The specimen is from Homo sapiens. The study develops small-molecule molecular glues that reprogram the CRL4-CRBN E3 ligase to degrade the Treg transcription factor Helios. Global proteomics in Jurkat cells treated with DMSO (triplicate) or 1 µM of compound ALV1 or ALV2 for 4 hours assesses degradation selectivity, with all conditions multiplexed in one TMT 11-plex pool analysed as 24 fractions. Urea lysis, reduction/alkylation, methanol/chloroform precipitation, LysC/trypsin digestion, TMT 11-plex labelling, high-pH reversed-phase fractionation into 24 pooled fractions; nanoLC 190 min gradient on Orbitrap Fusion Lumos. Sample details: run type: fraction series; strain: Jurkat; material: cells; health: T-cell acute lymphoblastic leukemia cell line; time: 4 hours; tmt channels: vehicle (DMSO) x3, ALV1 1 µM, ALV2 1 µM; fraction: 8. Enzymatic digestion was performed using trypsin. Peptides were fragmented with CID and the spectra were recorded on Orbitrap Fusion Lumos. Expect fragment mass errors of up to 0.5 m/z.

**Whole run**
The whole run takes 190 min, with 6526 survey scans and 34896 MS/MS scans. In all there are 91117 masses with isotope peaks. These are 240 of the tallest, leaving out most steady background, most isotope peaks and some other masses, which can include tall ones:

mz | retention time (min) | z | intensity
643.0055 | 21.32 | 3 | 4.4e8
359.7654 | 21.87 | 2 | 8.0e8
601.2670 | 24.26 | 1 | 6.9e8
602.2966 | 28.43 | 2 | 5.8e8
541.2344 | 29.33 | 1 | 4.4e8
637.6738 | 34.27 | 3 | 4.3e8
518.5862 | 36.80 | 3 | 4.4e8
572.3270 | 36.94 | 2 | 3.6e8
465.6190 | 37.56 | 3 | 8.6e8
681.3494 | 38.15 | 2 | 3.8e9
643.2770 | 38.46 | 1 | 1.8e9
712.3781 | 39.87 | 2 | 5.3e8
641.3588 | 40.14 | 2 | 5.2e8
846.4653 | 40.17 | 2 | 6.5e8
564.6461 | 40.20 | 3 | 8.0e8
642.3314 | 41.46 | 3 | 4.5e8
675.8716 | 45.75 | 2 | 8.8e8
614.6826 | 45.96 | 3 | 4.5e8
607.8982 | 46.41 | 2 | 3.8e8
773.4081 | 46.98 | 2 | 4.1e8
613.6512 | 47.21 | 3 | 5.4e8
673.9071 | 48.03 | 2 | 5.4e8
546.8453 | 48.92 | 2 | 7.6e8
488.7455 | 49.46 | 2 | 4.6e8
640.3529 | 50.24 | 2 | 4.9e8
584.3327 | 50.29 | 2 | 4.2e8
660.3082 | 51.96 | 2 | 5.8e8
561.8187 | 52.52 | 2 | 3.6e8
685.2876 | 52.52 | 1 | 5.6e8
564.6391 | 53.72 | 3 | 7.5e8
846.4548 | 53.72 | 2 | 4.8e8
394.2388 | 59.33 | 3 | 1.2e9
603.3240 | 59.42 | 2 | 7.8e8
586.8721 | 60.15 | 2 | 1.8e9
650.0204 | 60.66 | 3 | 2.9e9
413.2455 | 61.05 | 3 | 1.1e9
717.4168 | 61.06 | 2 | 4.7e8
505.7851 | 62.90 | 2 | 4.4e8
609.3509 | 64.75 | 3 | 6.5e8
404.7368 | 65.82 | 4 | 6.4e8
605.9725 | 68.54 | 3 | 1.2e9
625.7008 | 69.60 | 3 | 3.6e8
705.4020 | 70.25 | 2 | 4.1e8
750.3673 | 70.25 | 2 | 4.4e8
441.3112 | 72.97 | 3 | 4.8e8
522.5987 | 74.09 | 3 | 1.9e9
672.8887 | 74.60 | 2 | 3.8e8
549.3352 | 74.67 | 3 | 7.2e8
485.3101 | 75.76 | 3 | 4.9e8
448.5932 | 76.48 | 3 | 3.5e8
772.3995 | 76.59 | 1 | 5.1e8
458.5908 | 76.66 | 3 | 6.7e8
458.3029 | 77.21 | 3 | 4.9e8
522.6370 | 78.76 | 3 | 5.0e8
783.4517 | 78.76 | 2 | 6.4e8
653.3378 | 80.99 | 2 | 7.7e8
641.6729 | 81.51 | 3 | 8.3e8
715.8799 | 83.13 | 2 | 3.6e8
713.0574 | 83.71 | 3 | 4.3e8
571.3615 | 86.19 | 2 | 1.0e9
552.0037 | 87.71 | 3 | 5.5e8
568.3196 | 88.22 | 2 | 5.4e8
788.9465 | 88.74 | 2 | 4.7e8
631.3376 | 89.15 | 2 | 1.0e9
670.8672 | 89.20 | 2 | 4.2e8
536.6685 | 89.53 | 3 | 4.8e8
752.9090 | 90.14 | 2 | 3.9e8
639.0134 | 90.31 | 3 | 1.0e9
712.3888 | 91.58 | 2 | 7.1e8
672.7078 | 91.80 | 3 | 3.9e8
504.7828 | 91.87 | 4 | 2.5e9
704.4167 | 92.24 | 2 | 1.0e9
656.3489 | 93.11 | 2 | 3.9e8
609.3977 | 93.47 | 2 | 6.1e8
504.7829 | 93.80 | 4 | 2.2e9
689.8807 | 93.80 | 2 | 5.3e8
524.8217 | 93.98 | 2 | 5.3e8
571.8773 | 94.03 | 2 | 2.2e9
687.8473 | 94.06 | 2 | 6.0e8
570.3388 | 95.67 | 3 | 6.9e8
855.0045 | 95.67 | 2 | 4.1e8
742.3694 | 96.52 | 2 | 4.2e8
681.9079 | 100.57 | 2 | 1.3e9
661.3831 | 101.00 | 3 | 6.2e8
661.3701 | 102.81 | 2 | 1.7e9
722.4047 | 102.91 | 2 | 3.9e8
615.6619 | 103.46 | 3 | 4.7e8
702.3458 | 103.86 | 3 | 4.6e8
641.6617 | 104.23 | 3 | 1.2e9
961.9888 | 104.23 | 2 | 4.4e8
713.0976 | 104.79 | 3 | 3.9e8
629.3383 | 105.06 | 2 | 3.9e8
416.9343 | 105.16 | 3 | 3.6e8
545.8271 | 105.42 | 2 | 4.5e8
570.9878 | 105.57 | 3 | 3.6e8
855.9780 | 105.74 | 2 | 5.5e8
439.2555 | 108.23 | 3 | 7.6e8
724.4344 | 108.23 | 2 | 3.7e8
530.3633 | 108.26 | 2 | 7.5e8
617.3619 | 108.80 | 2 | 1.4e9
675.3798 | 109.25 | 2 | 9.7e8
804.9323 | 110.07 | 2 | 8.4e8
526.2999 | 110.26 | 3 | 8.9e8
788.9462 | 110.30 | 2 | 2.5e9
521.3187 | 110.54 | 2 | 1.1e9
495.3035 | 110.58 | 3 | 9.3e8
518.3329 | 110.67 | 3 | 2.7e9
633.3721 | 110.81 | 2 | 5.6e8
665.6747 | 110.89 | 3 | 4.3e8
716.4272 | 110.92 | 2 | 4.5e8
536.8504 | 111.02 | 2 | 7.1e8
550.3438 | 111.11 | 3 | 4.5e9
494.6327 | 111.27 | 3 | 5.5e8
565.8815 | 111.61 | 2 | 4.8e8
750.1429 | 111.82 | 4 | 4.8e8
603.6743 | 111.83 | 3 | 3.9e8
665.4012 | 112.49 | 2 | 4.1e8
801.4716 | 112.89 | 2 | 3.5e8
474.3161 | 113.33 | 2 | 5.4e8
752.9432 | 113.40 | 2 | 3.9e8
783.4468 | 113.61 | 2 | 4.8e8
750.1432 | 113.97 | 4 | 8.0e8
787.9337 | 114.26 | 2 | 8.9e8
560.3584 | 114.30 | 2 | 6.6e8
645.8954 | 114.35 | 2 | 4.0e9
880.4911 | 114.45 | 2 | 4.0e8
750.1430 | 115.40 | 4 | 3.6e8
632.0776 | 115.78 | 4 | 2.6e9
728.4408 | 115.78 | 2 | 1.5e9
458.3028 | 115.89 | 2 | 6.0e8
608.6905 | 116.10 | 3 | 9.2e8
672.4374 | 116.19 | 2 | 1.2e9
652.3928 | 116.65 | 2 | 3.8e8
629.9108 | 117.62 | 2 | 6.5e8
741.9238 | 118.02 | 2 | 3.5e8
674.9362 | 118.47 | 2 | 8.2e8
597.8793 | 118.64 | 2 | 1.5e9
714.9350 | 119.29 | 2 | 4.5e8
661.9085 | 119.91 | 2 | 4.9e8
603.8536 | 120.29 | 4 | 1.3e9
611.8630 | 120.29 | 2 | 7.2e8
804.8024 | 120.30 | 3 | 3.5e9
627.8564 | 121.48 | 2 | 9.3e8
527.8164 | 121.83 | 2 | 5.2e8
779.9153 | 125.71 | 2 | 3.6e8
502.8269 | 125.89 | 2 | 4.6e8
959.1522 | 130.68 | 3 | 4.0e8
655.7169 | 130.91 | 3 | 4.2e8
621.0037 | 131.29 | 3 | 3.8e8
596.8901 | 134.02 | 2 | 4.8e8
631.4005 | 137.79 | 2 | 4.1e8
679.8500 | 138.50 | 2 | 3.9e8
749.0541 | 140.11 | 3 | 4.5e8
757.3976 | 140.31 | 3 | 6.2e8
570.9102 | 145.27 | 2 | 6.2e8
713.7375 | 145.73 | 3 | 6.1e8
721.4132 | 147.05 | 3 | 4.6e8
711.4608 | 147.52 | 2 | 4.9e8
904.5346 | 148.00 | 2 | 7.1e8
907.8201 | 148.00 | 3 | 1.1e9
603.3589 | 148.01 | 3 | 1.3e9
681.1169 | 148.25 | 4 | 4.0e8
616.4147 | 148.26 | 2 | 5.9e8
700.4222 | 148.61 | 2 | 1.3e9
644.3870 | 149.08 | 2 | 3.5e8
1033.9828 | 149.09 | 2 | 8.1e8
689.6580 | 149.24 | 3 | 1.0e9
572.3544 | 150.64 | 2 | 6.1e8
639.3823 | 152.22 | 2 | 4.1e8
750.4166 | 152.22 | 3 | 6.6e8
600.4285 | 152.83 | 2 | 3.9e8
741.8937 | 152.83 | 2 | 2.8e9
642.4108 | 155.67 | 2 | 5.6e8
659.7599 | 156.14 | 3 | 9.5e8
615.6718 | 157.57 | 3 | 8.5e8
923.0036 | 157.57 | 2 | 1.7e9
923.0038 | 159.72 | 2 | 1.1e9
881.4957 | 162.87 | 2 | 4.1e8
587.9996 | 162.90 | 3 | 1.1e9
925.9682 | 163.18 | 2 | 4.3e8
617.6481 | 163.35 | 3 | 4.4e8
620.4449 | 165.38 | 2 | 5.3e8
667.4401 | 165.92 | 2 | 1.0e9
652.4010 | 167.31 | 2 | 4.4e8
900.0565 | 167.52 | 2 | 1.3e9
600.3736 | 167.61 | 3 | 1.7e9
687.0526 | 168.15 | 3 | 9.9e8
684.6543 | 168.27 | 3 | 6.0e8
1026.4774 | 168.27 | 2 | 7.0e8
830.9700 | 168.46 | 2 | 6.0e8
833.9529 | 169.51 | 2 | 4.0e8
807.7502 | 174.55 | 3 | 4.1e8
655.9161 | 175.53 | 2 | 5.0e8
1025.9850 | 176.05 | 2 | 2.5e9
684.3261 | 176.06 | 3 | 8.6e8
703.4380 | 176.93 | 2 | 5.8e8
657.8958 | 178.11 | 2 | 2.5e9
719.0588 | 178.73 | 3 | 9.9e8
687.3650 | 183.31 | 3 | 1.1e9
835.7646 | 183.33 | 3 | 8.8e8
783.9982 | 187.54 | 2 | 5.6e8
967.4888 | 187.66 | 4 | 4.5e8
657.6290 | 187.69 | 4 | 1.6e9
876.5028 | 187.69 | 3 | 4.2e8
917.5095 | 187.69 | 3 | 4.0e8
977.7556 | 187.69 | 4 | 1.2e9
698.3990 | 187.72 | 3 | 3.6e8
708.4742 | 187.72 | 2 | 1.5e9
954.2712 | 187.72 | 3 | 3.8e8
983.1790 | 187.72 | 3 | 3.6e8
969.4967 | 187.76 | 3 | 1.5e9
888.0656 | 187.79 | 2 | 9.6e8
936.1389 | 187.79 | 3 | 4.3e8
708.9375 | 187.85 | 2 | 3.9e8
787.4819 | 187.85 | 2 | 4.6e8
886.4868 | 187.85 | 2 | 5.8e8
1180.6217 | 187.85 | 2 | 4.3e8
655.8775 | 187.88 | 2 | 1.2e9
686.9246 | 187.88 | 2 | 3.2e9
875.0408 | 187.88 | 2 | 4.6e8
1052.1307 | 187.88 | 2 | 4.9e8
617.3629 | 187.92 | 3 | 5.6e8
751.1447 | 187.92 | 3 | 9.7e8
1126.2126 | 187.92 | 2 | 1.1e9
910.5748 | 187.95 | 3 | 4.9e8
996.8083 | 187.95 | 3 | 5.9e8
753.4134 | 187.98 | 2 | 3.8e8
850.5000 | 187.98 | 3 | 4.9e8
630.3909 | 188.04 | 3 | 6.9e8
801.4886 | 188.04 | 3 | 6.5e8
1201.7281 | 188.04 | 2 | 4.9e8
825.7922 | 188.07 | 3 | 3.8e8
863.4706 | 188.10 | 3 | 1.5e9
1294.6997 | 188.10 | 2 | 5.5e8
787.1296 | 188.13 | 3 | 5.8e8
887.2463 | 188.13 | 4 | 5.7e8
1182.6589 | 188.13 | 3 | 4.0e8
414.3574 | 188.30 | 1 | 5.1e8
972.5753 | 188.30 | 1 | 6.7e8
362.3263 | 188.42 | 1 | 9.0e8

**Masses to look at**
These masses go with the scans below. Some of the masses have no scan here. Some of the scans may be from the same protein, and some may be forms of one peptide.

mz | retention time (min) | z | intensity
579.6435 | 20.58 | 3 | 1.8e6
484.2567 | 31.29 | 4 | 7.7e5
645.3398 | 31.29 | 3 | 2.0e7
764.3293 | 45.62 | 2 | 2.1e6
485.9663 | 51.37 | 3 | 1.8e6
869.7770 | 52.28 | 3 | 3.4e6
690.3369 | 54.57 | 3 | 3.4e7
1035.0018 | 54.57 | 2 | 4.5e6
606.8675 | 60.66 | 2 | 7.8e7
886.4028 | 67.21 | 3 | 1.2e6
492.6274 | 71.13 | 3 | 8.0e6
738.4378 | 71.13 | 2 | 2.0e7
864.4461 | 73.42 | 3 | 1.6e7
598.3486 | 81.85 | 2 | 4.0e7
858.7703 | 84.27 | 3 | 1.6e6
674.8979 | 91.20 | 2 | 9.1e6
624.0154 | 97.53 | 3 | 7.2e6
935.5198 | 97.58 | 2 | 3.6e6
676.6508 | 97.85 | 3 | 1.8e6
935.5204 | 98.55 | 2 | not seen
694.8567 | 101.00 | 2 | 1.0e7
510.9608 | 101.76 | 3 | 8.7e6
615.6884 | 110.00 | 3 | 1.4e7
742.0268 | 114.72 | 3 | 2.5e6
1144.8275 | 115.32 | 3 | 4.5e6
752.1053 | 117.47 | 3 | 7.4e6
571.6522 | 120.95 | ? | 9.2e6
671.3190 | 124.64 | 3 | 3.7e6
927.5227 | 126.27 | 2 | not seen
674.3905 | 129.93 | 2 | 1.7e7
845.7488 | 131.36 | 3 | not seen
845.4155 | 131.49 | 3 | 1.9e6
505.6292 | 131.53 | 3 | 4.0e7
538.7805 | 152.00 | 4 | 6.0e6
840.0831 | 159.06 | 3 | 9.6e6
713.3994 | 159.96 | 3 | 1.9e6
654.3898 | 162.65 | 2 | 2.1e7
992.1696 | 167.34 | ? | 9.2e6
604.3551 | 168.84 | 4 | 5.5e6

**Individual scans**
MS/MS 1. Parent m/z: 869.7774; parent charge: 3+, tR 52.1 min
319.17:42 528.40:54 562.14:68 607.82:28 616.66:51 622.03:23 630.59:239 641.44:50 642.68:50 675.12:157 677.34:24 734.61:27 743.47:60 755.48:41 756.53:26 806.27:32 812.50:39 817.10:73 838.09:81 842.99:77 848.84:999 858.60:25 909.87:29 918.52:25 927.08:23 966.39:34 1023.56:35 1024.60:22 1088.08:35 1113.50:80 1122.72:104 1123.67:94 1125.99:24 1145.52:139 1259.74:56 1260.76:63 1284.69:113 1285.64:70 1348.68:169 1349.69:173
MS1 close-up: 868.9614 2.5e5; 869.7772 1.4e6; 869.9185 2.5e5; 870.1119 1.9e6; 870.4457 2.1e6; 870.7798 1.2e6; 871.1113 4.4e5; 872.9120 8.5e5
First choice: (+229.16)-QAVINGPNVHPGASM(+15.99)VINEDGSR
Confidence: 0.99
Alternative assignments: none
Protein: DNA-directed RNA polymerase I subunit RPA1 (POLR1A, O95602)
Matched peaks:
* 319.17 = y3
* 528.40 = b3
* 630.59 = b10^2
* 641.44 = b4
* 675.12 = y13^2
* 677.34 = y6
* 755.48 = b5
* 756.53 = b5 M+1
* 812.50 = b6
* 927.08 = y18^2
* 1023.56 = b8
* 1024.60 = b8 M+1
* 1122.72 = b9
* 1145.52 = b20^2
* 1259.74 = b10
* 1348.68 = y13
* 1349.69 = y13 M+1

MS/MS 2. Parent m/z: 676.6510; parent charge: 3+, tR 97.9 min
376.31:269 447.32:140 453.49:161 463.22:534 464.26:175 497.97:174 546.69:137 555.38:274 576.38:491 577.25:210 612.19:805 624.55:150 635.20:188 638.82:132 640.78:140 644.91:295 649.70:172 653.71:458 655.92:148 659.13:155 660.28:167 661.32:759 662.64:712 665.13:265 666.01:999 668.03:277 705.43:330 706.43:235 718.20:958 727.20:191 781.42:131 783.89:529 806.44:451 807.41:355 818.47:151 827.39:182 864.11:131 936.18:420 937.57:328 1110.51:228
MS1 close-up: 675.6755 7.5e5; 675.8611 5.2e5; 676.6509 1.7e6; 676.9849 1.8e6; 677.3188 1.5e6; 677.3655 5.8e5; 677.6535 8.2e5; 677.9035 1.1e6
First choice: (+229.16)-M(+15.99)TN(-17.03)GFSGADLTEIC(+57.02)QR
Confidence: 0.30
Alternative assignments: none of these, 0.70
Protein: Transitional endoplasmic reticulum ATPase (VCP, P55072), if the peptide is right
Matched peaks:
* 463.22 = y3
* 464.26 = y3 M+1
* 497.97 = b8^2
* 555.38 = b9^2
* 576.38 = y4
* 577.25 = y4 M+1
* 612.19 = b10^2
* 653.71 = b11-18^2
* 662.64 = b11^2
* 705.43 = y5
* 727.20 = b12^2 or y13^2
* 806.44 = y6

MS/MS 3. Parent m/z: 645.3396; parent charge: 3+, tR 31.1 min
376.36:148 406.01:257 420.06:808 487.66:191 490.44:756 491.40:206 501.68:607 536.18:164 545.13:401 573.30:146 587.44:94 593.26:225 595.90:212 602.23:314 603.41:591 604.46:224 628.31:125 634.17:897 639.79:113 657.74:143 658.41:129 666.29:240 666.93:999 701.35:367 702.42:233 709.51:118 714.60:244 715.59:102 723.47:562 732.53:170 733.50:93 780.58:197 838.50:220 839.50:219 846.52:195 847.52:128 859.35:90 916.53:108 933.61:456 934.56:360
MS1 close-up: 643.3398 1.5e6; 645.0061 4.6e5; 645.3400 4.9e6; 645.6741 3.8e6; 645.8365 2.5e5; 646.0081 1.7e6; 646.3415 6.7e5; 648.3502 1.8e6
First choice: (+229.16)-EEVNHYSNEINK(+229.16)
Confidence: 0.99
Alternative assignments: none
Protein: DNA-directed RNA polymerase I subunit RPA1 (POLR1A, O95602)
Matched peaks:
* 376.36 = y1
* 420.06 = b5^2
* 490.44 = y2
* 491.40 = y2 M+1
* 501.68 = b6^2
* 545.13 = b7^2
* 587.44 = b3
* 602.23 = b8^2
* 603.41 = y3
* 604.46 = y3 M+1
* 666.29 = b9^2
* 701.35 = b4
* 732.53 = y4
* 733.50 = y4 M+1
* 838.50 = b5
* 846.52 = y5
* 847.52 = y5 M+1
* 916.53 = y6-17
* 933.61 = y6

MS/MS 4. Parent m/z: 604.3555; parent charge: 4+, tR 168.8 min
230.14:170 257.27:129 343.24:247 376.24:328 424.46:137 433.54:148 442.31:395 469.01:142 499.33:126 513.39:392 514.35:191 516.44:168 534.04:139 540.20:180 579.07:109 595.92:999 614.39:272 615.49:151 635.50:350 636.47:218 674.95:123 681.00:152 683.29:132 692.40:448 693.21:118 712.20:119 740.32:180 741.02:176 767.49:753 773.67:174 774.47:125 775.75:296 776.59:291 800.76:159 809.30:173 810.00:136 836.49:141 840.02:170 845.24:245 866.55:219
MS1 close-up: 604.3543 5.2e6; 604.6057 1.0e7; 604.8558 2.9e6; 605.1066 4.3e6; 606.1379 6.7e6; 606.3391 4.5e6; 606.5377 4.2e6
First choice: (+229.16)-GIVHTQAGYLLYAALTHK(+229.16)
Confidence: 0.99
Alternative assignments: none
Protein: Acetyl-coenzyme A synthetase 2-like, mitochondrial (ACSS1, Q9NUB1)
Matched peaks:
* 257.27 = y2^2
* 376.24 = y1
* 433.54 = b6^2
* 499.33 = b3
* 513.39 = y2
* 579.07 = b9^2
* 614.39 = y3
* 635.50 = b10^2
* 692.40 = b11^2
* 740.32 = y11^2
* 773.67 = b12^2
* 775.75 = y12^2
* 809.30 = b13^2

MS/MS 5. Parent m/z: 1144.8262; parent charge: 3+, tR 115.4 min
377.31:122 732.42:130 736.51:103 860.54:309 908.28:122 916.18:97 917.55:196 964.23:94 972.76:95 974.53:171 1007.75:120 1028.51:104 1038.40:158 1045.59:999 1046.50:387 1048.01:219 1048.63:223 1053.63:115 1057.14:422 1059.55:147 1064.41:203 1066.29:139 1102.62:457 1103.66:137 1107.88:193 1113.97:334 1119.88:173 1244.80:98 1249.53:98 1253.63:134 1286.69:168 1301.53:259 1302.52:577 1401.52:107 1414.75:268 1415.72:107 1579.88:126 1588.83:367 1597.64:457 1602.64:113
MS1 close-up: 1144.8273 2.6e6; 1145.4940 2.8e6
First choice: none found

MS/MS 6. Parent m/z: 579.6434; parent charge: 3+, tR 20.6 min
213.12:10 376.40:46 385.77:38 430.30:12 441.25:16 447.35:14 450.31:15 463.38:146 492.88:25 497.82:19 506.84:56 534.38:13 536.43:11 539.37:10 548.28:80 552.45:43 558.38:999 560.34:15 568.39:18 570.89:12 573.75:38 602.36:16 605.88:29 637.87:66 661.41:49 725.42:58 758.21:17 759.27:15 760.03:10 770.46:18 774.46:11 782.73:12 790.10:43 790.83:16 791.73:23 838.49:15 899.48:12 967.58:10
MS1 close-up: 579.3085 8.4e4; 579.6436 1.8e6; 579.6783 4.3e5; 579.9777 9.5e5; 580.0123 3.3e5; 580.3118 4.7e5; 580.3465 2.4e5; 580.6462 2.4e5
First choice: EAK(+229.16)PDELM(+15.99)DSK(+229.16)
Confidence: 0.99
Alternative assignments: none
Protein: Vesicle-associated membrane protein-associated protein A (VAPA, Q9P0L0)
Matched peaks:
* 376.40 = y1
* 385.77 = b5^2
* 463.38 = y2
* 506.84 = b7^2
* 558.38 = b3
* 573.75 = precursor-18^3
* 637.87 = b9^2
* 725.42 = y4
* 770.46 = b5
* 838.49 = y5
* 899.48 = b6
* 967.58 = y6

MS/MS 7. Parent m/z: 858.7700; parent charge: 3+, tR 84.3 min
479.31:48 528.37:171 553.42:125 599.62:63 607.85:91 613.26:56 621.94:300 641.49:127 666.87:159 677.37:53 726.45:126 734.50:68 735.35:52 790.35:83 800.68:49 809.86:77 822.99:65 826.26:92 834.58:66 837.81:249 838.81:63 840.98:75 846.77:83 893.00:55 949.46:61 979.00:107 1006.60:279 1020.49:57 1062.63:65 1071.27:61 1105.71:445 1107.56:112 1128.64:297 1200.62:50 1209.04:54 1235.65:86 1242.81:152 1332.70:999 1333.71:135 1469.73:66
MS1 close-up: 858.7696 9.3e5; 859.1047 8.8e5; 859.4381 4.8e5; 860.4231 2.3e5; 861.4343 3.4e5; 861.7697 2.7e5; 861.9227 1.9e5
Compared with scan 1, the neutral mass is about 33.02 Da lighter. Recurring here: that scan's b3, b4 and y6. Shifted by that mass, divided by the ion's charge: that scan's b20^2 to 1128.64.
First choice: (+229.16)-QAVINGPN(-17.03)VHPGASMVINEDGSR
Confidence: 0.60
Alternative assignments: (+229.16)-QAVIN(-17.03)GPNVHPGASMVINEDGSR, 0.10; none of these, 0.30
Localization is not certain.
Protein: DNA-directed RNA polymerase I subunit RPA1 (POLR1A, O95602), if the peptide is right
Matched peaks for the first candidate:
* 528.37 = b3
* 553.42 = b9^2
* 621.94 = b10^2
* 641.49 = b4
* 666.87 = y13^2
* 677.37 = y6
* 734.50 = b13^2
* 790.35 = y7
* 834.58 = b15-18^2
* 893.00 = b16^2
* 949.46 = b17^2
* 1006.60 = b8 or b18^2
* 1020.49 = y9
* 1071.27 = b19^2
* 1105.71 = b9
* 1107.56 = y10
* 1128.64 = b20^2
* 1200.62 = b22^2
* 1235.65 = y12
* 1242.81 = b10
* 1332.70 = y13
* 1333.71 = y13 M+1
* 1469.73 = y14

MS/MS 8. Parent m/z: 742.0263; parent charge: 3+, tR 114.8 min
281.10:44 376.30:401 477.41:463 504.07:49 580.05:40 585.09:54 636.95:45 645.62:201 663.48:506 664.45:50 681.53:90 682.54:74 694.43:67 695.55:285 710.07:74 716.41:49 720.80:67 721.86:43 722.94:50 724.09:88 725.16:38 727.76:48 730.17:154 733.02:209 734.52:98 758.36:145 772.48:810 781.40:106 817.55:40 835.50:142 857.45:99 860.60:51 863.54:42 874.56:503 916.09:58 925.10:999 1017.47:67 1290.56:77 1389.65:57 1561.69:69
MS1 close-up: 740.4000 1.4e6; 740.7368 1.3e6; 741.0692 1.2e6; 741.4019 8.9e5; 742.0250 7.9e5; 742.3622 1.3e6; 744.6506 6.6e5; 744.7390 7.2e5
First choice: (+229.16)-S(+27.99)DAYYC(+57.02)TGDVTAWTK(+229.16)
Confidence: 0.85
Alternative assignments: none of these, 0.15
Protein: Poly [ADP-ribose] polymerase 1 (PARP1, P09874)
Matched peaks:
* 376.30 = y1
* 477.41 = y2
* 636.95 = b9-18^2
* 645.62 = b9^2
* 663.48 = y3
* 664.45 = y3 M+1
* 694.43 = b4
* 695.55 = b10^2
* 716.41 = y4-18
* 734.52 = y4
* 772.48 = b12-18^2
* 781.40 = b12^2
* 817.55 = y5-18
* 835.50 = y5
* 857.45 = b5
* 874.56 = b13^2
* 916.09 = b14-18^2
* 925.10 = b14^2
* 1017.47 = b6
* 1290.56 = b9
* 1389.65 = b10
* 1561.69 = b12

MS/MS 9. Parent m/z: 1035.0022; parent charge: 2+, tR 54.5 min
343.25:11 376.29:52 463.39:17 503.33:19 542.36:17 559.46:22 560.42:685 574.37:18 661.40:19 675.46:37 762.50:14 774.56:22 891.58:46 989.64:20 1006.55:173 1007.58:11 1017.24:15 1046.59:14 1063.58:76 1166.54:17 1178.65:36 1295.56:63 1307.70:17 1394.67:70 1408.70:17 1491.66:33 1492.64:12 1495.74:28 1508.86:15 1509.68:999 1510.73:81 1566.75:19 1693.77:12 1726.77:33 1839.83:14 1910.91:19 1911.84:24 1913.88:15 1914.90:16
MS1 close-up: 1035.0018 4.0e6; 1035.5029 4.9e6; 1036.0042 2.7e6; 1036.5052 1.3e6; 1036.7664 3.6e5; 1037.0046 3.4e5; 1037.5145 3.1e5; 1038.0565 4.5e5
First choice: (+229.16)-LC(+57.02)ASTEDC(+57.02)EVDPSK(+229.16)
Confidence: 0.99
Alternative assignments: none
Protein: RAS protein activator like-3 (RASAL3, Q86YV0)
Matched peaks:
* 376.29 = y1
* 463.39 = y2
* 503.33 = b2
* 560.42 = y3
* 574.37 = b3
* 661.40 = b4
* 675.46 = y4
* 762.50 = b5
* 774.56 = y5
* 891.58 = b6
* 1006.55 = b7
* 1007.58 = b7 M+1
* 1063.58 = y7
* 1166.54 = b8
* 1178.65 = y8
* 1295.56 = b9
* 1394.67 = b10
* 1491.66 = b11-18
* 1495.74 = y11
* 1509.68 = b11
* 1510.73 = b11 M+1
* 1693.77 = b13
* 1726.77 = y13

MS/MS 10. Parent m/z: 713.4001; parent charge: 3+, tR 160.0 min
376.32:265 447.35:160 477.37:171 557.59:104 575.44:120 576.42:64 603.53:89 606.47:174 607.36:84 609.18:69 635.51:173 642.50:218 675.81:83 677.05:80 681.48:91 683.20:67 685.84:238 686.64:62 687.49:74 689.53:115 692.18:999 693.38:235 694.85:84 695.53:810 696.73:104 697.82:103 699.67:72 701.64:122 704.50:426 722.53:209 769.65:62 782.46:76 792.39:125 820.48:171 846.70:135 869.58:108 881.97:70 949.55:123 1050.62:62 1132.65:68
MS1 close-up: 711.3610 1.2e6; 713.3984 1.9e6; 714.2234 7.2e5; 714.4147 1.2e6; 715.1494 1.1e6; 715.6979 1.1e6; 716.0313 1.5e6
First choice: (+229.16)-TLIFPPSM(+15.99)HFFQAK(+229.16)
Confidence: 0.95
Alternative assignments: none
Protein: Adenosine deaminase 2 (ADA2, Q9NZK5)
Matched peaks:
* 376.32 = y1
* 447.35 = y2
* 575.44 = y3
* 603.53 = y13^3
* 635.51 = b9^2
* 687.49 = b4-17
* 704.50 = b4
* 722.53 = y4
* 846.70 = b12^2
* 869.58 = y5
* 881.97 = b13^2
* 1132.65 = b8

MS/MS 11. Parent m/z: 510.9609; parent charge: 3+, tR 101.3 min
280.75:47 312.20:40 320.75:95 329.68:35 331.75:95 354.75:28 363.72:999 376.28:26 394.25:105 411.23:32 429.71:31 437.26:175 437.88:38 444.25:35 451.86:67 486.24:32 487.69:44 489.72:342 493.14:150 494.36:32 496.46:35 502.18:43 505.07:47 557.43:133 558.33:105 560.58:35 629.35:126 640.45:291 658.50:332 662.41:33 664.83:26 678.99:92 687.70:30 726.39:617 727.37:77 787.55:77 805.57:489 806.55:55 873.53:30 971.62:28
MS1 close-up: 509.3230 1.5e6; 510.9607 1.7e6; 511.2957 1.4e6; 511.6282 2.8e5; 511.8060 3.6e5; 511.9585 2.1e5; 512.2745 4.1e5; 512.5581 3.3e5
First choice: (+229.16)-LTITFPAM(+15.99)VHR
Confidence: 0.99
Alternative assignments: none
Protein: DNA-directed RNA polymerase I subunit RPA1 (POLR1A, O95602)
Matched peaks:
* 312.20 = y2
* 363.72 = y6^2
* 394.25 = y3-17 or b5-18^2
* 411.23 = y3
* 437.26 = y7^2
* 444.25 = b2
* 451.86 = b6^2
* 557.43 = b3
* 558.33 = y4
* 629.35 = y5
* 640.45 = b4-18
* 658.50 = b4
* 678.99 = b10^2
* 726.39 = y6
* 727.37 = y6 M+1
* 787.55 = b5-18
* 805.57 = b5
* 806.55 = b5 M+1
* 873.53 = y7

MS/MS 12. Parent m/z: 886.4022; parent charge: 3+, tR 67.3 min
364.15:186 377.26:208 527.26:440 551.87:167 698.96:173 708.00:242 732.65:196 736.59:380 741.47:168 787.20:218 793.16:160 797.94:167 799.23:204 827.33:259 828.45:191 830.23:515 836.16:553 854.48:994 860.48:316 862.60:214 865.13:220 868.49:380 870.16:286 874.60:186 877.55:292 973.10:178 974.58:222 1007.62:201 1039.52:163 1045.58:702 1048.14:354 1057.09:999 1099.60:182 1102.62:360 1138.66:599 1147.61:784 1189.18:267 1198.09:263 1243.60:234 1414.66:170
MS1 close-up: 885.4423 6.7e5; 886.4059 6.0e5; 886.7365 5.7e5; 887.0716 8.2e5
First choice: (+229.16)-FPSGNQGGAGPSQGSGGGTGGSVYTED
Confidence: 0.90
Alternative assignments: none
Protein: Transitional endoplasmic reticulum ATPase (VCP, P55072)
Matched peaks:
* 364.15 = y3
* 377.26 = b1
* 527.26 = y4
* 551.87 = b10^2
* 698.96 = b13-18^2
* 708.00 = b13^2
* 736.59 = b14^2
* 827.33 = y8
* 860.48 = b6
* 973.10 = b21^2
* 974.58 = b8
* 1007.62 = b22-18^2
* 1045.58 = b9
* 1057.09 = b23-18^2
* 1099.60 = y12
* 1102.62 = b10
* 1138.66 = b24-18^2
* 1147.61 = b24^2
* 1189.18 = b25-18^2
* 1198.09 = b25^2
* 1243.60 = y14
* 1414.66 = b13

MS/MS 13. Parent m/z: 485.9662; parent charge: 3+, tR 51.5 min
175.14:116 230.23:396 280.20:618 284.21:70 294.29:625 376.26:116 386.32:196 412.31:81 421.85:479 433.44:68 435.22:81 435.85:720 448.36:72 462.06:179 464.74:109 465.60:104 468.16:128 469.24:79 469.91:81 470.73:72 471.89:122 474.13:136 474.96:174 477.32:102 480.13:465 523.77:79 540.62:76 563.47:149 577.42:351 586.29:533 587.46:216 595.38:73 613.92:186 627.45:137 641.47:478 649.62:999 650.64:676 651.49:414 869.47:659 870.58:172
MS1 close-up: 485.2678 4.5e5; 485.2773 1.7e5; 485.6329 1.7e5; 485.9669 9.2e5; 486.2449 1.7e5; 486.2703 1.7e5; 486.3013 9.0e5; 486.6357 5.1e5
First choice: (+229.16)-K(+229.16)PSVPWQR
Confidence: 0.99
Alternative assignments: none
Protein: RAS protein activator like-3 (RASAL3, Q86YV0)
Matched peaks:
* 175.14 = y1
* 386.32 = b3^2
* 435.22 = y7^2
* 480.13 = precursor-18^3
* 577.42 = b6^2
* 586.29 = y4
* 641.47 = b7^2
* 869.47 = y7

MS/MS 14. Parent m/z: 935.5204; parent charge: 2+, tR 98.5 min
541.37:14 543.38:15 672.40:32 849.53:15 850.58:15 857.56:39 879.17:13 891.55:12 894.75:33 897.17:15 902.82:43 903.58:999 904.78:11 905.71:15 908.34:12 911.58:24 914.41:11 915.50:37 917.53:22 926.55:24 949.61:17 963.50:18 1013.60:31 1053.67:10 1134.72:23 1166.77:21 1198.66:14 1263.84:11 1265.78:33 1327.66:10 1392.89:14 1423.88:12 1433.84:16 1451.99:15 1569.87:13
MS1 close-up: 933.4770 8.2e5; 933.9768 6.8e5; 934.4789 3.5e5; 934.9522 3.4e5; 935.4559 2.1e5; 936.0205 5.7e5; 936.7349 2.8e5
First choice: (+229.16)-AIEEGQPVLVSVPM(+15.99)R
Confidence: 0.90
Alternative assignments: none
Protein: RAS protein activator like-3 (RASAL3, Q86YV0)
Matched peaks:
* 543.38 = b3
* 672.40 = b4
* 857.56 = b6
* 1013.60 = y9
* 1166.77 = b9
* 1265.78 = b10
* 1433.84 = b12-18

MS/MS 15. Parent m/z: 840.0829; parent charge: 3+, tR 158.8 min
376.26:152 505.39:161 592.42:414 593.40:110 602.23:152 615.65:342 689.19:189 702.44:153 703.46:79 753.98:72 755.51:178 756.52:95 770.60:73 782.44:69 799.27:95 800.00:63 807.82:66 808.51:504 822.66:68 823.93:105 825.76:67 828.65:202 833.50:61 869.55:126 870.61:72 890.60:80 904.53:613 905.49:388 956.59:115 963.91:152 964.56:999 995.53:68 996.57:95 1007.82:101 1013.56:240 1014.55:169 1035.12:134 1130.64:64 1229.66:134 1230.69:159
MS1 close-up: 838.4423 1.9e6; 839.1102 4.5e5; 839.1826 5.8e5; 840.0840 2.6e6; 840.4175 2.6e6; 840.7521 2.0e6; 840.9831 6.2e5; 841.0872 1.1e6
First choice: (+229.16)-GSAAWMAPEVFEGSNYSEK(+229.16)
Confidence: 0.99
Alternative assignments: none
Protein: Mitogen-activated protein kinase kinase kinase 7 (MAP3K7, O43318)
Matched peaks:
* 376.26 = y1
* 505.39 = y2
* 592.42 = y3
* 593.40 = y3 M+1
* 615.65 = b10^2
* 689.19 = b11^2
* 702.44 = b5
* 703.46 = b5 M+1
* 755.51 = y4
* 756.52 = y4 M+1
* 807.82 = y12^2
* 825.76 = b14^2
* 833.50 = b6
* 869.55 = y5
* 870.61 = y5 M+1
* 904.53 = b7
* 905.49 = b7 M+1
* 956.59 = y6
* 963.91 = b16^2
* 995.53 = y7-18
* 996.57 = y7-17
* 1007.82 = b17^2
* 1013.56 = y7
* 1014.55 = y7 M+1
* 1130.64 = b9
* 1229.66 = b10

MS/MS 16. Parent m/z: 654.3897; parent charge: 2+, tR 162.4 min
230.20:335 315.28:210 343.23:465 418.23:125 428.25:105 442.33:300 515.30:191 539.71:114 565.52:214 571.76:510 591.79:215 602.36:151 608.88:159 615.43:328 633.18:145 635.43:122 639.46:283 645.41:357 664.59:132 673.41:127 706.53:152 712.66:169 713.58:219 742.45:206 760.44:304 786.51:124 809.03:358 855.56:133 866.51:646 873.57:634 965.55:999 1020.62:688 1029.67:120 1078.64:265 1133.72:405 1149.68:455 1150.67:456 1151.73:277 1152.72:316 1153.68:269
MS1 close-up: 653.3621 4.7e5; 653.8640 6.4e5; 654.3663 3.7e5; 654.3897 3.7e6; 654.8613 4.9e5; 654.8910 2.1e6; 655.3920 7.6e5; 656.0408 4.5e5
First choice: (+229.16)-LVC(+57.02)ASLFLR
Confidence: 0.99
Alternative assignments: none
Protein: RAS protein activator like-3 (RASAL3, Q86YV0)
Matched peaks:
* 315.28 = a1
* 343.23 = b1
* 418.23 = y3-17
* 442.33 = b2
* 602.36 = b3
* 635.43 = y5
* 645.41 = precursor-18^2
* 673.41 = b4
* 706.53 = y6
* 742.45 = b5-18
* 760.44 = b5
* 855.56 = b6-18
* 866.51 = y7
* 873.57 = b6
* 965.55 = y8
* 1020.62 = b7
* 1133.72 = b8

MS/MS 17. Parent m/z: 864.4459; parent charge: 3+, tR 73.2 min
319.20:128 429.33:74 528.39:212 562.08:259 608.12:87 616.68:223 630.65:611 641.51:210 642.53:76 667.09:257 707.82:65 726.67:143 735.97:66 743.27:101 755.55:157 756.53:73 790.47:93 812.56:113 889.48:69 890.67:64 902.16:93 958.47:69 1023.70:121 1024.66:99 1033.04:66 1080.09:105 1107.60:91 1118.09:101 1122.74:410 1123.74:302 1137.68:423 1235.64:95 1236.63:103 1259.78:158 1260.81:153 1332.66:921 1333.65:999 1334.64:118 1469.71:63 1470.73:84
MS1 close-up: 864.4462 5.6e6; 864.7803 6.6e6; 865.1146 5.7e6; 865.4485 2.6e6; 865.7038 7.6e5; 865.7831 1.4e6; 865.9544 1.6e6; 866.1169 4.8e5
Relative to scan 1, this peptide measures about 15.99 Da lighter. Recurring here: that scan's b4, b5, b6, b8, b9, b10, b10^2 and y3. Shifted by that mass, divided by the ion's charge: that scan's y13 to 1332.66, y13^2 to 667.09.
First choice: (+229.16)-QAVINGPNVHPGASMVINEDGSR
Confidence: 0.99
Alternative assignments: none
Protein: DNA-directed RNA polymerase I subunit RPA1 (POLR1A, O95602)
Matched peaks:
* 319.20 = y3
* 429.33 = b2
* 528.39 = b3
* 562.08 = b9^2 or y16^3
* 630.65 = b10^2
* 641.51 = b4
* 642.53 = b4 M+1
* 667.09 = y13^2
* 707.82 = b12^2
* 743.27 = b13^2
* 755.55 = b5
* 756.53 = b5 M+1
* 790.47 = y7
* 812.56 = b6
* 889.48 = y8
* 958.47 = b17^2
* 1023.70 = b8
* 1024.66 = b8 M+1
* 1107.60 = y10
* 1122.74 = b9
* 1123.74 = b9 M+1
* 1235.64 = y12
* 1259.78 = b10
* 1260.81 = b10 M+1
* 1332.66 = y13
* 1469.71 = y14

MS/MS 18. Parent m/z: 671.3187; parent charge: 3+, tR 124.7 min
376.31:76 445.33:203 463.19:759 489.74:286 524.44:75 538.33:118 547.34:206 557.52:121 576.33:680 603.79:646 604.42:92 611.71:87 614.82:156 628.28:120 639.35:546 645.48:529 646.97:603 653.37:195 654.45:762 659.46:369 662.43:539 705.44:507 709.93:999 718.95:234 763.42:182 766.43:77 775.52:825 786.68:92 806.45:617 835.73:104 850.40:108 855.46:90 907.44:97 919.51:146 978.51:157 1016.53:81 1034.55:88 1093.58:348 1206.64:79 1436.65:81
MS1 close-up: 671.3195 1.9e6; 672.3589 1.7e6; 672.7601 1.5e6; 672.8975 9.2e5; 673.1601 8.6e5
First choice: (+229.16)-MTN(-17.03)GFSGADLTEIC(+57.02)QR
Confidence: 0.60
Alternative assignments: none of these, 0.40
Protein: Transitional endoplasmic reticulum ATPase (VCP, P55072), if the peptide is right
Matched peaks:
* 463.19 = y3
* 489.74 = b8^2
* 538.33 = b9-18^2
* 547.34 = b9^2
* 576.33 = y4
* 603.79 = b10^2
* 645.48 = b11-18^2
* 654.45 = b11^2
* 705.44 = y5
* 709.93 = b12-18^2
* 763.42 = b5
* 766.43 = b13-18^2
* 775.52 = b13^2
* 806.45 = y6
* 850.40 = b6
* 855.46 = b14^2
* 907.44 = b7
* 919.51 = y7
* 978.51 = b8
* 1016.53 = y8-18
* 1034.55 = y8
* 1093.58 = b9
* 1206.64 = b10
* 1436.65 = b12 or y13-17

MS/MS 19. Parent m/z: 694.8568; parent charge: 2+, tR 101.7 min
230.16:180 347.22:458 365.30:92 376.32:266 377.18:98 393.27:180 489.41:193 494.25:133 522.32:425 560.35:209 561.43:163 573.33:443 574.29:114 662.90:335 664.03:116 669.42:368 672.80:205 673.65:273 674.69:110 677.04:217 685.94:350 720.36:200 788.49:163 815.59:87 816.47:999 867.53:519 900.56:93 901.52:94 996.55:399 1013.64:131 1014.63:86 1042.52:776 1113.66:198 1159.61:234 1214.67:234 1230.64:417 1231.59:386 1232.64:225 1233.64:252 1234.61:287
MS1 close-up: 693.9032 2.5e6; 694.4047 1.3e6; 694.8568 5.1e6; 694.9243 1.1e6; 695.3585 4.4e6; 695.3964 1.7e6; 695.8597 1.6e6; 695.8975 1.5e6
First choice: (+229.16)-YEFFPEATR
Confidence: 0.99
Alternative assignments: none
Protein: F-box only protein 38 (FBXO38, Q6PIJ6)
Matched peaks:
* 347.22 = y3
* 365.30 = a1
* 393.27 = b1
* 494.25 = a2
* 522.32 = b2
* 573.33 = y5
* 574.29 = y5 M+1
* 669.42 = b3
* 685.94 = precursor-18^2
* 720.36 = y6
* 788.49 = a4
* 816.47 = b4
* 867.53 = y7
* 996.55 = y8
* 1042.52 = b6
* 1113.66 = b7
* 1214.67 = b8

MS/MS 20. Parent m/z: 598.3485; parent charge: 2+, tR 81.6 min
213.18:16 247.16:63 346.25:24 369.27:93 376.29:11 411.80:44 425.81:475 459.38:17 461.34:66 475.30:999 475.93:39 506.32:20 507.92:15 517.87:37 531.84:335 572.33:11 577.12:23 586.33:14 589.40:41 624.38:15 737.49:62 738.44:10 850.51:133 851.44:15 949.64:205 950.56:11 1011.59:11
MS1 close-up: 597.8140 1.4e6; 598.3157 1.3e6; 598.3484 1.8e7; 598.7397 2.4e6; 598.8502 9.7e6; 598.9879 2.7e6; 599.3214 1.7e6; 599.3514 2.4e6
First choice: (+229.16)-HEQILVLD
Confidence: 0.99
Alternative assignments: none
Protein: Vesicle-associated membrane protein-associated protein A (VAPA, Q9P0L0)
Matched peaks:
* 247.16 = y2
* 346.25 = y3
* 369.27 = b4^2
* 425.81 = b5^2
* 475.30 = b6^2
* 531.84 = b7^2
* 589.40 = precursor-18^2
* 624.38 = b3
* 737.49 = b4
* 738.44 = b4 M+1
* 850.51 = b5
* 851.44 = b5 M+1
* 949.64 = b6
* 950.56 = b6 M+1

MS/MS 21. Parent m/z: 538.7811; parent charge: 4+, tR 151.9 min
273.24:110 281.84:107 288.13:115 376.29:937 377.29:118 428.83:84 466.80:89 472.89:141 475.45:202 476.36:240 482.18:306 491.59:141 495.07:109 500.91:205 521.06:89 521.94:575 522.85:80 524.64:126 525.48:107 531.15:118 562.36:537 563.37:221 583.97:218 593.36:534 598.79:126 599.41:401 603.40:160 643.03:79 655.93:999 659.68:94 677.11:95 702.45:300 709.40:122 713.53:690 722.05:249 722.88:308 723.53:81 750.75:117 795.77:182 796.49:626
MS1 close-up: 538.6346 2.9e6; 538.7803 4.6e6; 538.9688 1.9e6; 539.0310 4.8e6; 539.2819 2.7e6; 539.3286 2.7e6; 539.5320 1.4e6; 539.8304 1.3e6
First choice: (+229.16)-VPHWYHFSC(+57.02)FWK(+229.16)
Confidence: 0.99
Alternative assignments: none
Protein: Poly [ADP-ribose] polymerase 1 (PARP1, P09874)
Matched peaks:
* 376.29 = y1
* 377.29 = y1 M+1
* 428.83 = b8^3
* 482.18 = b9^3
* 562.36 = y2
* 593.36 = b11^3
* 598.79 = b7^2
* 702.45 = y8^2
* 709.40 = y3
* 713.53 = b9-18^2
* 795.77 = y9^2 or b10^2

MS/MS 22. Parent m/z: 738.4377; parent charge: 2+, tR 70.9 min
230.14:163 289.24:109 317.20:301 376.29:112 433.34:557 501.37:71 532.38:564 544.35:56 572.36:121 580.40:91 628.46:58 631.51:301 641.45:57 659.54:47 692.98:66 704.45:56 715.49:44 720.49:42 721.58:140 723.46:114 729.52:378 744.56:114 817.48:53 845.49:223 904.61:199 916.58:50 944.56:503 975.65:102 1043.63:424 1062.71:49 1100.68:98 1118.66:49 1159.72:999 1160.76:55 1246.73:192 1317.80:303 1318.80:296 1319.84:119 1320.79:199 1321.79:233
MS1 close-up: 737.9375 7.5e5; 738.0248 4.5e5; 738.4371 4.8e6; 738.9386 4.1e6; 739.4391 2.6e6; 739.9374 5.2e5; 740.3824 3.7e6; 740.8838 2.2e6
First choice: (+229.16)-SPSAC(+57.02)LVVGK(+229.16)
Confidence: 0.99
Alternative assignments: none
Protein: DNA-directed RNA polymerase I subunit RPA1 (POLR1A, O95602)
Matched peaks:
* 289.24 = a1
* 317.20 = b1
* 376.29 = y1
* 433.34 = y2
* 501.37 = b3
* 532.38 = y3
* 544.35 = a4
* 572.36 = b4
* 580.40 = y9^2
* 631.51 = y4
* 704.45 = a5
* 729.52 = precursor-18^2
* 744.56 = y5
* 817.48 = a6
* 845.49 = b6
* 904.61 = y6
* 916.58 = a7
* 944.56 = b7
* 975.65 = y7
* 1043.63 = b8
* 1062.71 = y8
* 1100.68 = b9
* 1159.72 = y9
* 1160.76 = y9 M+1

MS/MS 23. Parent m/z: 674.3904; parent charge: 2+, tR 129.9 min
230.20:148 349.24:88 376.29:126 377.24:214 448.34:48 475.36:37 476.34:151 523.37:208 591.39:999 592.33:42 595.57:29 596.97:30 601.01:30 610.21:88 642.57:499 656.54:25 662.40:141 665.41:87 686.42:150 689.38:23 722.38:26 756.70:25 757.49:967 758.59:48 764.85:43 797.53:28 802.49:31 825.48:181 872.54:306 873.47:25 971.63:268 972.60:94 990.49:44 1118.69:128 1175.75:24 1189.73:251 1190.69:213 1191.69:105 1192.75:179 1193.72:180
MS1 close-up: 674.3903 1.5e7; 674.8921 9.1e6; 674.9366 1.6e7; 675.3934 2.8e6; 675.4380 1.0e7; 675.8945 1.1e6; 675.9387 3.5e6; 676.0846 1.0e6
First choice: (+229.16)-FVDAYFK(+229.16)
Confidence: 0.99
Alternative assignments: none
Protein: Acetyl-coenzyme A synthetase 2-like, mitochondrial (ACSS1, Q9NUB1)
Matched peaks:
* 349.24 = a1
* 376.29 = y1
* 377.24 = b1
* 448.34 = a2
* 476.34 = b2
* 523.37 = y2
* 591.39 = b3
* 592.33 = b3 M+1
* 662.40 = b4
* 665.41 = precursor-18^2
* 686.42 = y3
* 757.49 = y4
* 758.59 = y4 M+1
* 797.53 = a5
* 825.48 = b5
* 872.54 = y5
* 873.47 = y5 M+1
* 971.63 = y6

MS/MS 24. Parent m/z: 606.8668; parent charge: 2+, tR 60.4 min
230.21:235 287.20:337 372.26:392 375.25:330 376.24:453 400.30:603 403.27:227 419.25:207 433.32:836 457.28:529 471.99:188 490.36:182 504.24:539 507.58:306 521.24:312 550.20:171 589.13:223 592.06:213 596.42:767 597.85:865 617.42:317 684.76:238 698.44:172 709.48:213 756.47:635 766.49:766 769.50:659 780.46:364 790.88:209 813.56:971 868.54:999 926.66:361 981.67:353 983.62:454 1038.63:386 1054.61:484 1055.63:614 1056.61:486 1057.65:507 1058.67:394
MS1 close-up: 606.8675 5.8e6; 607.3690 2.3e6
First choice: (+229.16)-GLGPGSAVLGR
Confidence: 0.99
Alternative assignments: none
Protein: RAS protein activator like-3 (RASAL3, Q86YV0)
Matched peaks:
* 287.20 = b1
* 372.26 = a2
* 400.30 = b2
* 457.28 = b3
* 597.85 = precursor-18^2
* 698.44 = b6
* 756.47 = y8
* 769.50 = b7
* 813.56 = y9
* 868.54 = b8
* 926.66 = y10
* 981.67 = b9
* 1038.63 = b10

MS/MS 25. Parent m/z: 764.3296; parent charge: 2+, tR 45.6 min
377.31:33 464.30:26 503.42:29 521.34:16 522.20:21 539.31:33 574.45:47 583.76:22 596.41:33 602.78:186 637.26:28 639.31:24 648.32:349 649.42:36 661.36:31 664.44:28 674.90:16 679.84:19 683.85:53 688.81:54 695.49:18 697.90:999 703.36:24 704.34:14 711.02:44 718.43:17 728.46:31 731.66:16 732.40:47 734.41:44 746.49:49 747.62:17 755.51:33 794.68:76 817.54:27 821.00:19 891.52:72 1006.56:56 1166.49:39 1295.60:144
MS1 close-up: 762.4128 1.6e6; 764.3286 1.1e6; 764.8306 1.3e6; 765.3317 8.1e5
Relative to scan 9, this peptide measures about 541.35 Da lighter. The peaks in common include that scan's b2, b3, b4, b6, b7, b8 and b9. Moved by the same mass: that scan's y7 to 522.20 (y4 here), y8 to 637.26 (y5 here).
First choice: (+229.16)-LC(+57.02)ASTEDC(+57.02)EVD
Confidence: 0.90
Alternative assignments: none
Protein: RAS protein activator like-3 (RASAL3, Q86YV0)
Matched peaks:
* 503.42 = b2
* 522.20 = y4
* 574.45 = b3
* 637.26 = y5
* 661.36 = b4
* 734.41 = a5
* 755.51 = precursor-18^2
* 891.52 = b6
* 1006.56 = b7
* 1166.49 = b8
* 1295.60 = b9

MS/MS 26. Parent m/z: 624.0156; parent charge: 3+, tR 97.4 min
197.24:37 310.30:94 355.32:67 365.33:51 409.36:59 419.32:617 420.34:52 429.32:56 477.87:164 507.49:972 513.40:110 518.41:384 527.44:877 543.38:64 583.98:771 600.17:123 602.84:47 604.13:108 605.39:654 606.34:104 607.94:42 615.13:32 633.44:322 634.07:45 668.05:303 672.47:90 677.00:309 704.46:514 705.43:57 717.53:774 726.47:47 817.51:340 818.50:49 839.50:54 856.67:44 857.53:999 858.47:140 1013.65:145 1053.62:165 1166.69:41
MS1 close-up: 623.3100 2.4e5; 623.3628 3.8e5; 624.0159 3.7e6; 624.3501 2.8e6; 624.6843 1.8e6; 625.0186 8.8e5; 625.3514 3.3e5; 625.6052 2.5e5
Same neutral mass as scan 14, in a different charge state. Shared peaks include scan 14's b3, b4, b6, b9 and y9.
First choice: (+229.16)-AIEEGQPVLVSVPM(+15.99)R
Confidence: 0.99
Alternative assignments: none
Protein: RAS protein activator like-3 (RASAL3, Q86YV0)
Matched peaks:
* 365.33 = b5^2
* 409.36 = y7^2
* 419.32 = y3
* 420.34 = y3 M+1
* 429.32 = b6^2
* 477.87 = b7^2
* 507.49 = y9^2
* 518.41 = y4
* 527.44 = b8^2
* 543.38 = b3
* 583.98 = b9^2
* 600.17 = y11^2
* 605.39 = y5
* 606.34 = y5 M+1
* 633.44 = b10^2
* 668.05 = b11-18^2
* 672.47 = b4
* 677.00 = b11^2
* 704.46 = y6
* 705.43 = y6 M+1
* 717.53 = b12-18^2
* 726.47 = b12^2
* 817.51 = y7
* 818.50 = y7 M+1
* 857.53 = b6
* 858.47 = b6 M+1
* 1013.65 = y9
* 1053.62 = b8
* 1166.69 = b9

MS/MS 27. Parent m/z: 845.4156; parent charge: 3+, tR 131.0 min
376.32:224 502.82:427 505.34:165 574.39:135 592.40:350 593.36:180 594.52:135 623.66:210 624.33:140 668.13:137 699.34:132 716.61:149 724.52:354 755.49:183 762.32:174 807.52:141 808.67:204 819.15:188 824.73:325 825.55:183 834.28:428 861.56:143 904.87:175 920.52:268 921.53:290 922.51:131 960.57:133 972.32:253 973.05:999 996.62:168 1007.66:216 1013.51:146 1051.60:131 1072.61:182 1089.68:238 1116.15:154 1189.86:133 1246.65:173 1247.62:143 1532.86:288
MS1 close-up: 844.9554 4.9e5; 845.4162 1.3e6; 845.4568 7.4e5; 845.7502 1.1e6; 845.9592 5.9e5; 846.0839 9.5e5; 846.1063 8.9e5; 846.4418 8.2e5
Against scan 15, this peptide measures about 16.00 Da heavier. Shared peaks include scan 15's y1, y2, y3, y4 and y7. Moved by the same mass, divided by the ion's charge: that scan's b7 to 920.52, b10^2 to 623.66, b16^2 to 972.32.
First choice: (+229.16)-GSAAWM(+15.99)APEVFEGSNYSEK(+229.16)
Confidence: 0.90
Alternative assignments: none
Protein: Mitogen-activated protein kinase kinase kinase 7 (MAP3K7, O43318)
Matched peaks:
* 376.32 = y1
* 505.34 = y2
* 592.40 = y3
* 593.36 = y3 M+1
* 623.66 = b10^2
* 755.49 = y4
* 824.73 = b14-18^2
* 920.52 = b7
* 972.32 = b16^2
* 996.62 = y7-17
* 1013.51 = y7

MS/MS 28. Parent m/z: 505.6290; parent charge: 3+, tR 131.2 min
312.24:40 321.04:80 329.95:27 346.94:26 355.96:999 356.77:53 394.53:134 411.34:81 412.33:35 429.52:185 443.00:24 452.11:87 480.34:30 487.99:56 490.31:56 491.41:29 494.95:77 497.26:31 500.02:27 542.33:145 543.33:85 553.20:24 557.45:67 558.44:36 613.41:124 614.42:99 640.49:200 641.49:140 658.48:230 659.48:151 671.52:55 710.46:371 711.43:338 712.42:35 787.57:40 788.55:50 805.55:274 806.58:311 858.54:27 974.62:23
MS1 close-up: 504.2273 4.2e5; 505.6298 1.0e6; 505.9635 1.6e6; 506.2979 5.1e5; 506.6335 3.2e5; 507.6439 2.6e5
Relative to scan 11, the neutral mass is about 16.00 Da lighter. Shared peaks include scan 11's b3, b4, b5, b6^2, y2 and y3. Moved by the same mass, divided by the ion's charge: that scan's y4 to 542.33, y5 to 613.41, y6 to 710.46, y6^2 to 355.96, y7^2 to 429.52.
First choice: (+229.16)-LTITFPAMVHR
Confidence: 0.99
Alternative assignments: none
Protein: DNA-directed RNA polymerase I subunit RPA1 (POLR1A, O95602)
Matched peaks:
* 312.24 = y2
* 355.96 = y6^2
* 394.53 = b5-18^2
* 411.34 = y3
* 429.52 = y7^2
* 443.00 = b6-18^2
* 452.11 = b6^2
* 542.33 = y4
* 557.45 = b3
* 613.41 = y5
* 640.49 = b4-18
* 658.48 = b4
* 710.46 = y6
* 787.57 = b5-18
* 805.55 = b5

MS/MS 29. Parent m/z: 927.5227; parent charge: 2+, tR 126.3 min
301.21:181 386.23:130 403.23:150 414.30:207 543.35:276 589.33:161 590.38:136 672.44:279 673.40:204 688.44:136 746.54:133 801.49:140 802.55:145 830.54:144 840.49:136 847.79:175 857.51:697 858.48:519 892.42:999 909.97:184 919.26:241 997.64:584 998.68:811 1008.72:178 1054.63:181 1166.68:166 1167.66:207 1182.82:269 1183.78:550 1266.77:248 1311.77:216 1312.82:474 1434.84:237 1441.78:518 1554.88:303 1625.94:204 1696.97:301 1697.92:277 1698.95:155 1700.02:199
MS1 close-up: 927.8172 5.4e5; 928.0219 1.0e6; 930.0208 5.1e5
Relative to scan 26, the neutral mass is about 15.99 Da lighter. The peaks in common include that scan's b3, b4, b6 and b9. Shifted by that mass: scan 26's y3 to 403.23, y5 to 589.33, y6 to 688.44, y7 to 801.49, y9 to 997.64.
First choice: (+229.16)-AIEEGQPVLVSVPMR
Confidence: 0.99
Alternative assignments: none
Protein: RAS protein activator like-3 (RASAL3, Q86YV0)
Matched peaks:
* 301.21 = b1
* 386.23 = y3-17 or a2
* 403.23 = y3
* 414.30 = b2
* 543.35 = b3
* 589.33 = y5
* 672.44 = b4
* 688.44 = y6
* 801.49 = y7
* 840.49 = b6-17
* 857.51 = b6
* 997.64 = y9
* 1166.68 = b9
* 1182.82 = y11
* 1311.77 = y12
* 1434.84 = b12-17

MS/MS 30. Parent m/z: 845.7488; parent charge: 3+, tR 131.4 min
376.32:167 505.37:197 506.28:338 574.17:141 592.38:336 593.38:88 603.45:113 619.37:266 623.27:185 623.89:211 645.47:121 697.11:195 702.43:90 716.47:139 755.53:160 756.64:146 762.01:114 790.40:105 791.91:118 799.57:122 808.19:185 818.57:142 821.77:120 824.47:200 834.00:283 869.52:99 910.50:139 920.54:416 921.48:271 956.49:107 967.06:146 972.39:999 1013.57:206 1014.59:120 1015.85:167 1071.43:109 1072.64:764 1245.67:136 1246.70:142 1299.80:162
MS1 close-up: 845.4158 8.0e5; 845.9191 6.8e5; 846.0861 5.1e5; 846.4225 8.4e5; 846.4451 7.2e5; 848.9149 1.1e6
First choice: (+229.16)-GSAAWM(+15.99)APEVFEGSNYSEK(+229.16) isolated at M+1
Confidence: 0.99
Alternative assignments: none
Protein: Mitogen-activated protein kinase kinase kinase 7 (MAP3K7, O43318)
Matched peaks:
* 376.32 = y1
* 505.37 = y2
* 574.17 = b9^2
* 592.38 = y3
* 593.38 = y3 M+1
* 623.27 = b10^2
* 645.47 = y9^2
* 697.11 = b11^2
* 702.43 = b5
* 755.53 = y4
* 808.19 = y12^2
* 824.47 = b14-18^2
* 869.52 = y5
* 920.54 = b7
* 921.48 = b7 M+1
* 956.49 = y6
* 972.39 = b16^2
* 1013.57 = y7
* 1014.59 = y7 M+1
* 1015.85 = b17^2
* 1245.67 = b10

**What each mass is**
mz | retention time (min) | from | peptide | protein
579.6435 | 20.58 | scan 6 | EAK(+229.16)PDELM(+15.99)DSK(+229.16) | VAPA
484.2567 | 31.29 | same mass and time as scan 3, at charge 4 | (+229.16)-EEVNHYSNEINK(+229.16) | POLR1A
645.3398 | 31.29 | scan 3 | (+229.16)-EEVNHYSNEINK(+229.16) | POLR1A
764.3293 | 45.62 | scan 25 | (+229.16)-LC(+57.02)ASTEDC(+57.02)EVD | RASAL3
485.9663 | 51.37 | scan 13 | (+229.16)-K(+229.16)PSVPWQR | RASAL3
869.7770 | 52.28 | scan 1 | (+229.16)-QAVINGPNVHPGASM(+15.99)VINEDGSR | POLR1A
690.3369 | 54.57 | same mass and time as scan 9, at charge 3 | (+229.16)-LC(+57.02)ASTEDC(+57.02)EVDPSK(+229.16) | RASAL3
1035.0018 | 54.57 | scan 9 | (+229.16)-LC(+57.02)ASTEDC(+57.02)EVDPSK(+229.16) | RASAL3
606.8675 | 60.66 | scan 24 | (+229.16)-GLGPGSAVLGR | RASAL3
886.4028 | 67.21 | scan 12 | (+229.16)-FPSGNQGGAGPSQGSGGGTGGSVYTED | VCP
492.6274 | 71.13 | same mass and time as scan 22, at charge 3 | (+229.16)-SPSAC(+57.02)LVVGK(+229.16) | POLR1A
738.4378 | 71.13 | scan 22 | (+229.16)-SPSAC(+57.02)LVVGK(+229.16) | POLR1A
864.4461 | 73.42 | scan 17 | (+229.16)-QAVINGPNVHPGASMVINEDGSR | POLR1A
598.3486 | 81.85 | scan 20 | (+229.16)-HEQILVLD | VAPA
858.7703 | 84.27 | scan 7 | (+229.16)-QAVINGPN(-17.03)VHPGASMVINEDGSR (uncertain) | POLR1A, if the peptide is right
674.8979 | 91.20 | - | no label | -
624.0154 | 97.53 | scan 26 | (+229.16)-AIEEGQPVLVSVPM(+15.99)R | RASAL3
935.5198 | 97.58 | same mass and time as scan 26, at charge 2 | (+229.16)-AIEEGQPVLVSVPM(+15.99)R | RASAL3
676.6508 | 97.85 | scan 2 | (+229.16)-M(+15.99)TN(-17.03)GFSGADLTEIC(+57.02)QR (only a guess) | VCP, if the peptide is right
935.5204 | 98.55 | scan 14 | (+229.16)-AIEEGQPVLVSVPM(+15.99)R | RASAL3
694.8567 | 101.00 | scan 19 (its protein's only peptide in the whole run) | (+229.16)-YEFFPEATR | FBXO38 (rests on one peptide)
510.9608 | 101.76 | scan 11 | (+229.16)-LTITFPAM(+15.99)VHR | POLR1A
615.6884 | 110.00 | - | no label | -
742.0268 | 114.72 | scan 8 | (+229.16)-S(+27.99)DAYYC(+57.02)TGDVTAWTK(+229.16) | PARP1
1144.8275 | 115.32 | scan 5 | no label | -
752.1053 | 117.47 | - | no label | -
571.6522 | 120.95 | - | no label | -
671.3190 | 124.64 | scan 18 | (+229.16)-MTN(-17.03)GFSGADLTEIC(+57.02)QR (uncertain) | VCP, if the peptide is right
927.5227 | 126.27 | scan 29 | (+229.16)-AIEEGQPVLVSVPMR | RASAL3
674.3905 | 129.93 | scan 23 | (+229.16)-FVDAYFK(+229.16) | ACSS1
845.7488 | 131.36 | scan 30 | (+229.16)-GSAAWM(+15.99)APEVFEGSNYSEK(+229.16) isolated at M+1 | MAP3K7
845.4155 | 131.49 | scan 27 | (+229.16)-GSAAWM(+15.99)APEVFEGSNYSEK(+229.16) | MAP3K7
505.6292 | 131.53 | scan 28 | (+229.16)-LTITFPAMVHR | POLR1A
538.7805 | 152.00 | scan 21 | (+229.16)-VPHWYHFSC(+57.02)FWK(+229.16) | PARP1
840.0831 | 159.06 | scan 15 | (+229.16)-GSAAWMAPEVFEGSNYSEK(+229.16) | MAP3K7
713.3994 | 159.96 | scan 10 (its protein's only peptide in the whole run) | (+229.16)-TLIFPPSM(+15.99)HFFQAK(+229.16) | ADA2 (rests on one peptide)
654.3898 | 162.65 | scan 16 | (+229.16)-LVC(+57.02)ASLFLR | RASAL3
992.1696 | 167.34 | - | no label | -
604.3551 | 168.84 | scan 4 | (+229.16)-GIVHTQAGYLLYAALTHK(+229.16) | ACSS1

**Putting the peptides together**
- Scans 1, 3, 11, 17, 22 and 28: 4 peptides of DNA-directed RNA polymerase I subunit RPA1 (POLR1A, O95602). These scans cover residues 223-233, 482-504, 867-878 and 1695-1704 of its 1720 residues. Scan 7 may belong here too.
- Scans 4 and 23: 2 peptides of Acetyl-coenzyme A synthetase 2-like, mitochondrial (ACSS1, Q9NUB1). These scans cover residues 303-320 and 517-523 of its 689 residues.
- Scans 6 and 20: 2 peptides of Vesicle-associated membrane protein-associated protein A (VAPA, Q9P0L0). These scans cover residues 11-18 and 115-125 of its 249 residues.
- Scans 8 and 21: 2 peptides of Poly [ADP-ribose] polymerase 1 (PARP1, P09874). These scans cover residues 48-59 and 306-320 of its 1014 residues.
- Scans 9, 13, 14, 16, 24, 25, 26 and 29: 6 peptides of RAS protein activator like-3 (RASAL3, Q86YV0). These scans cover residues 372-382, 532-545, 603-611, 735-749 and 863-870 of its 1011 residues.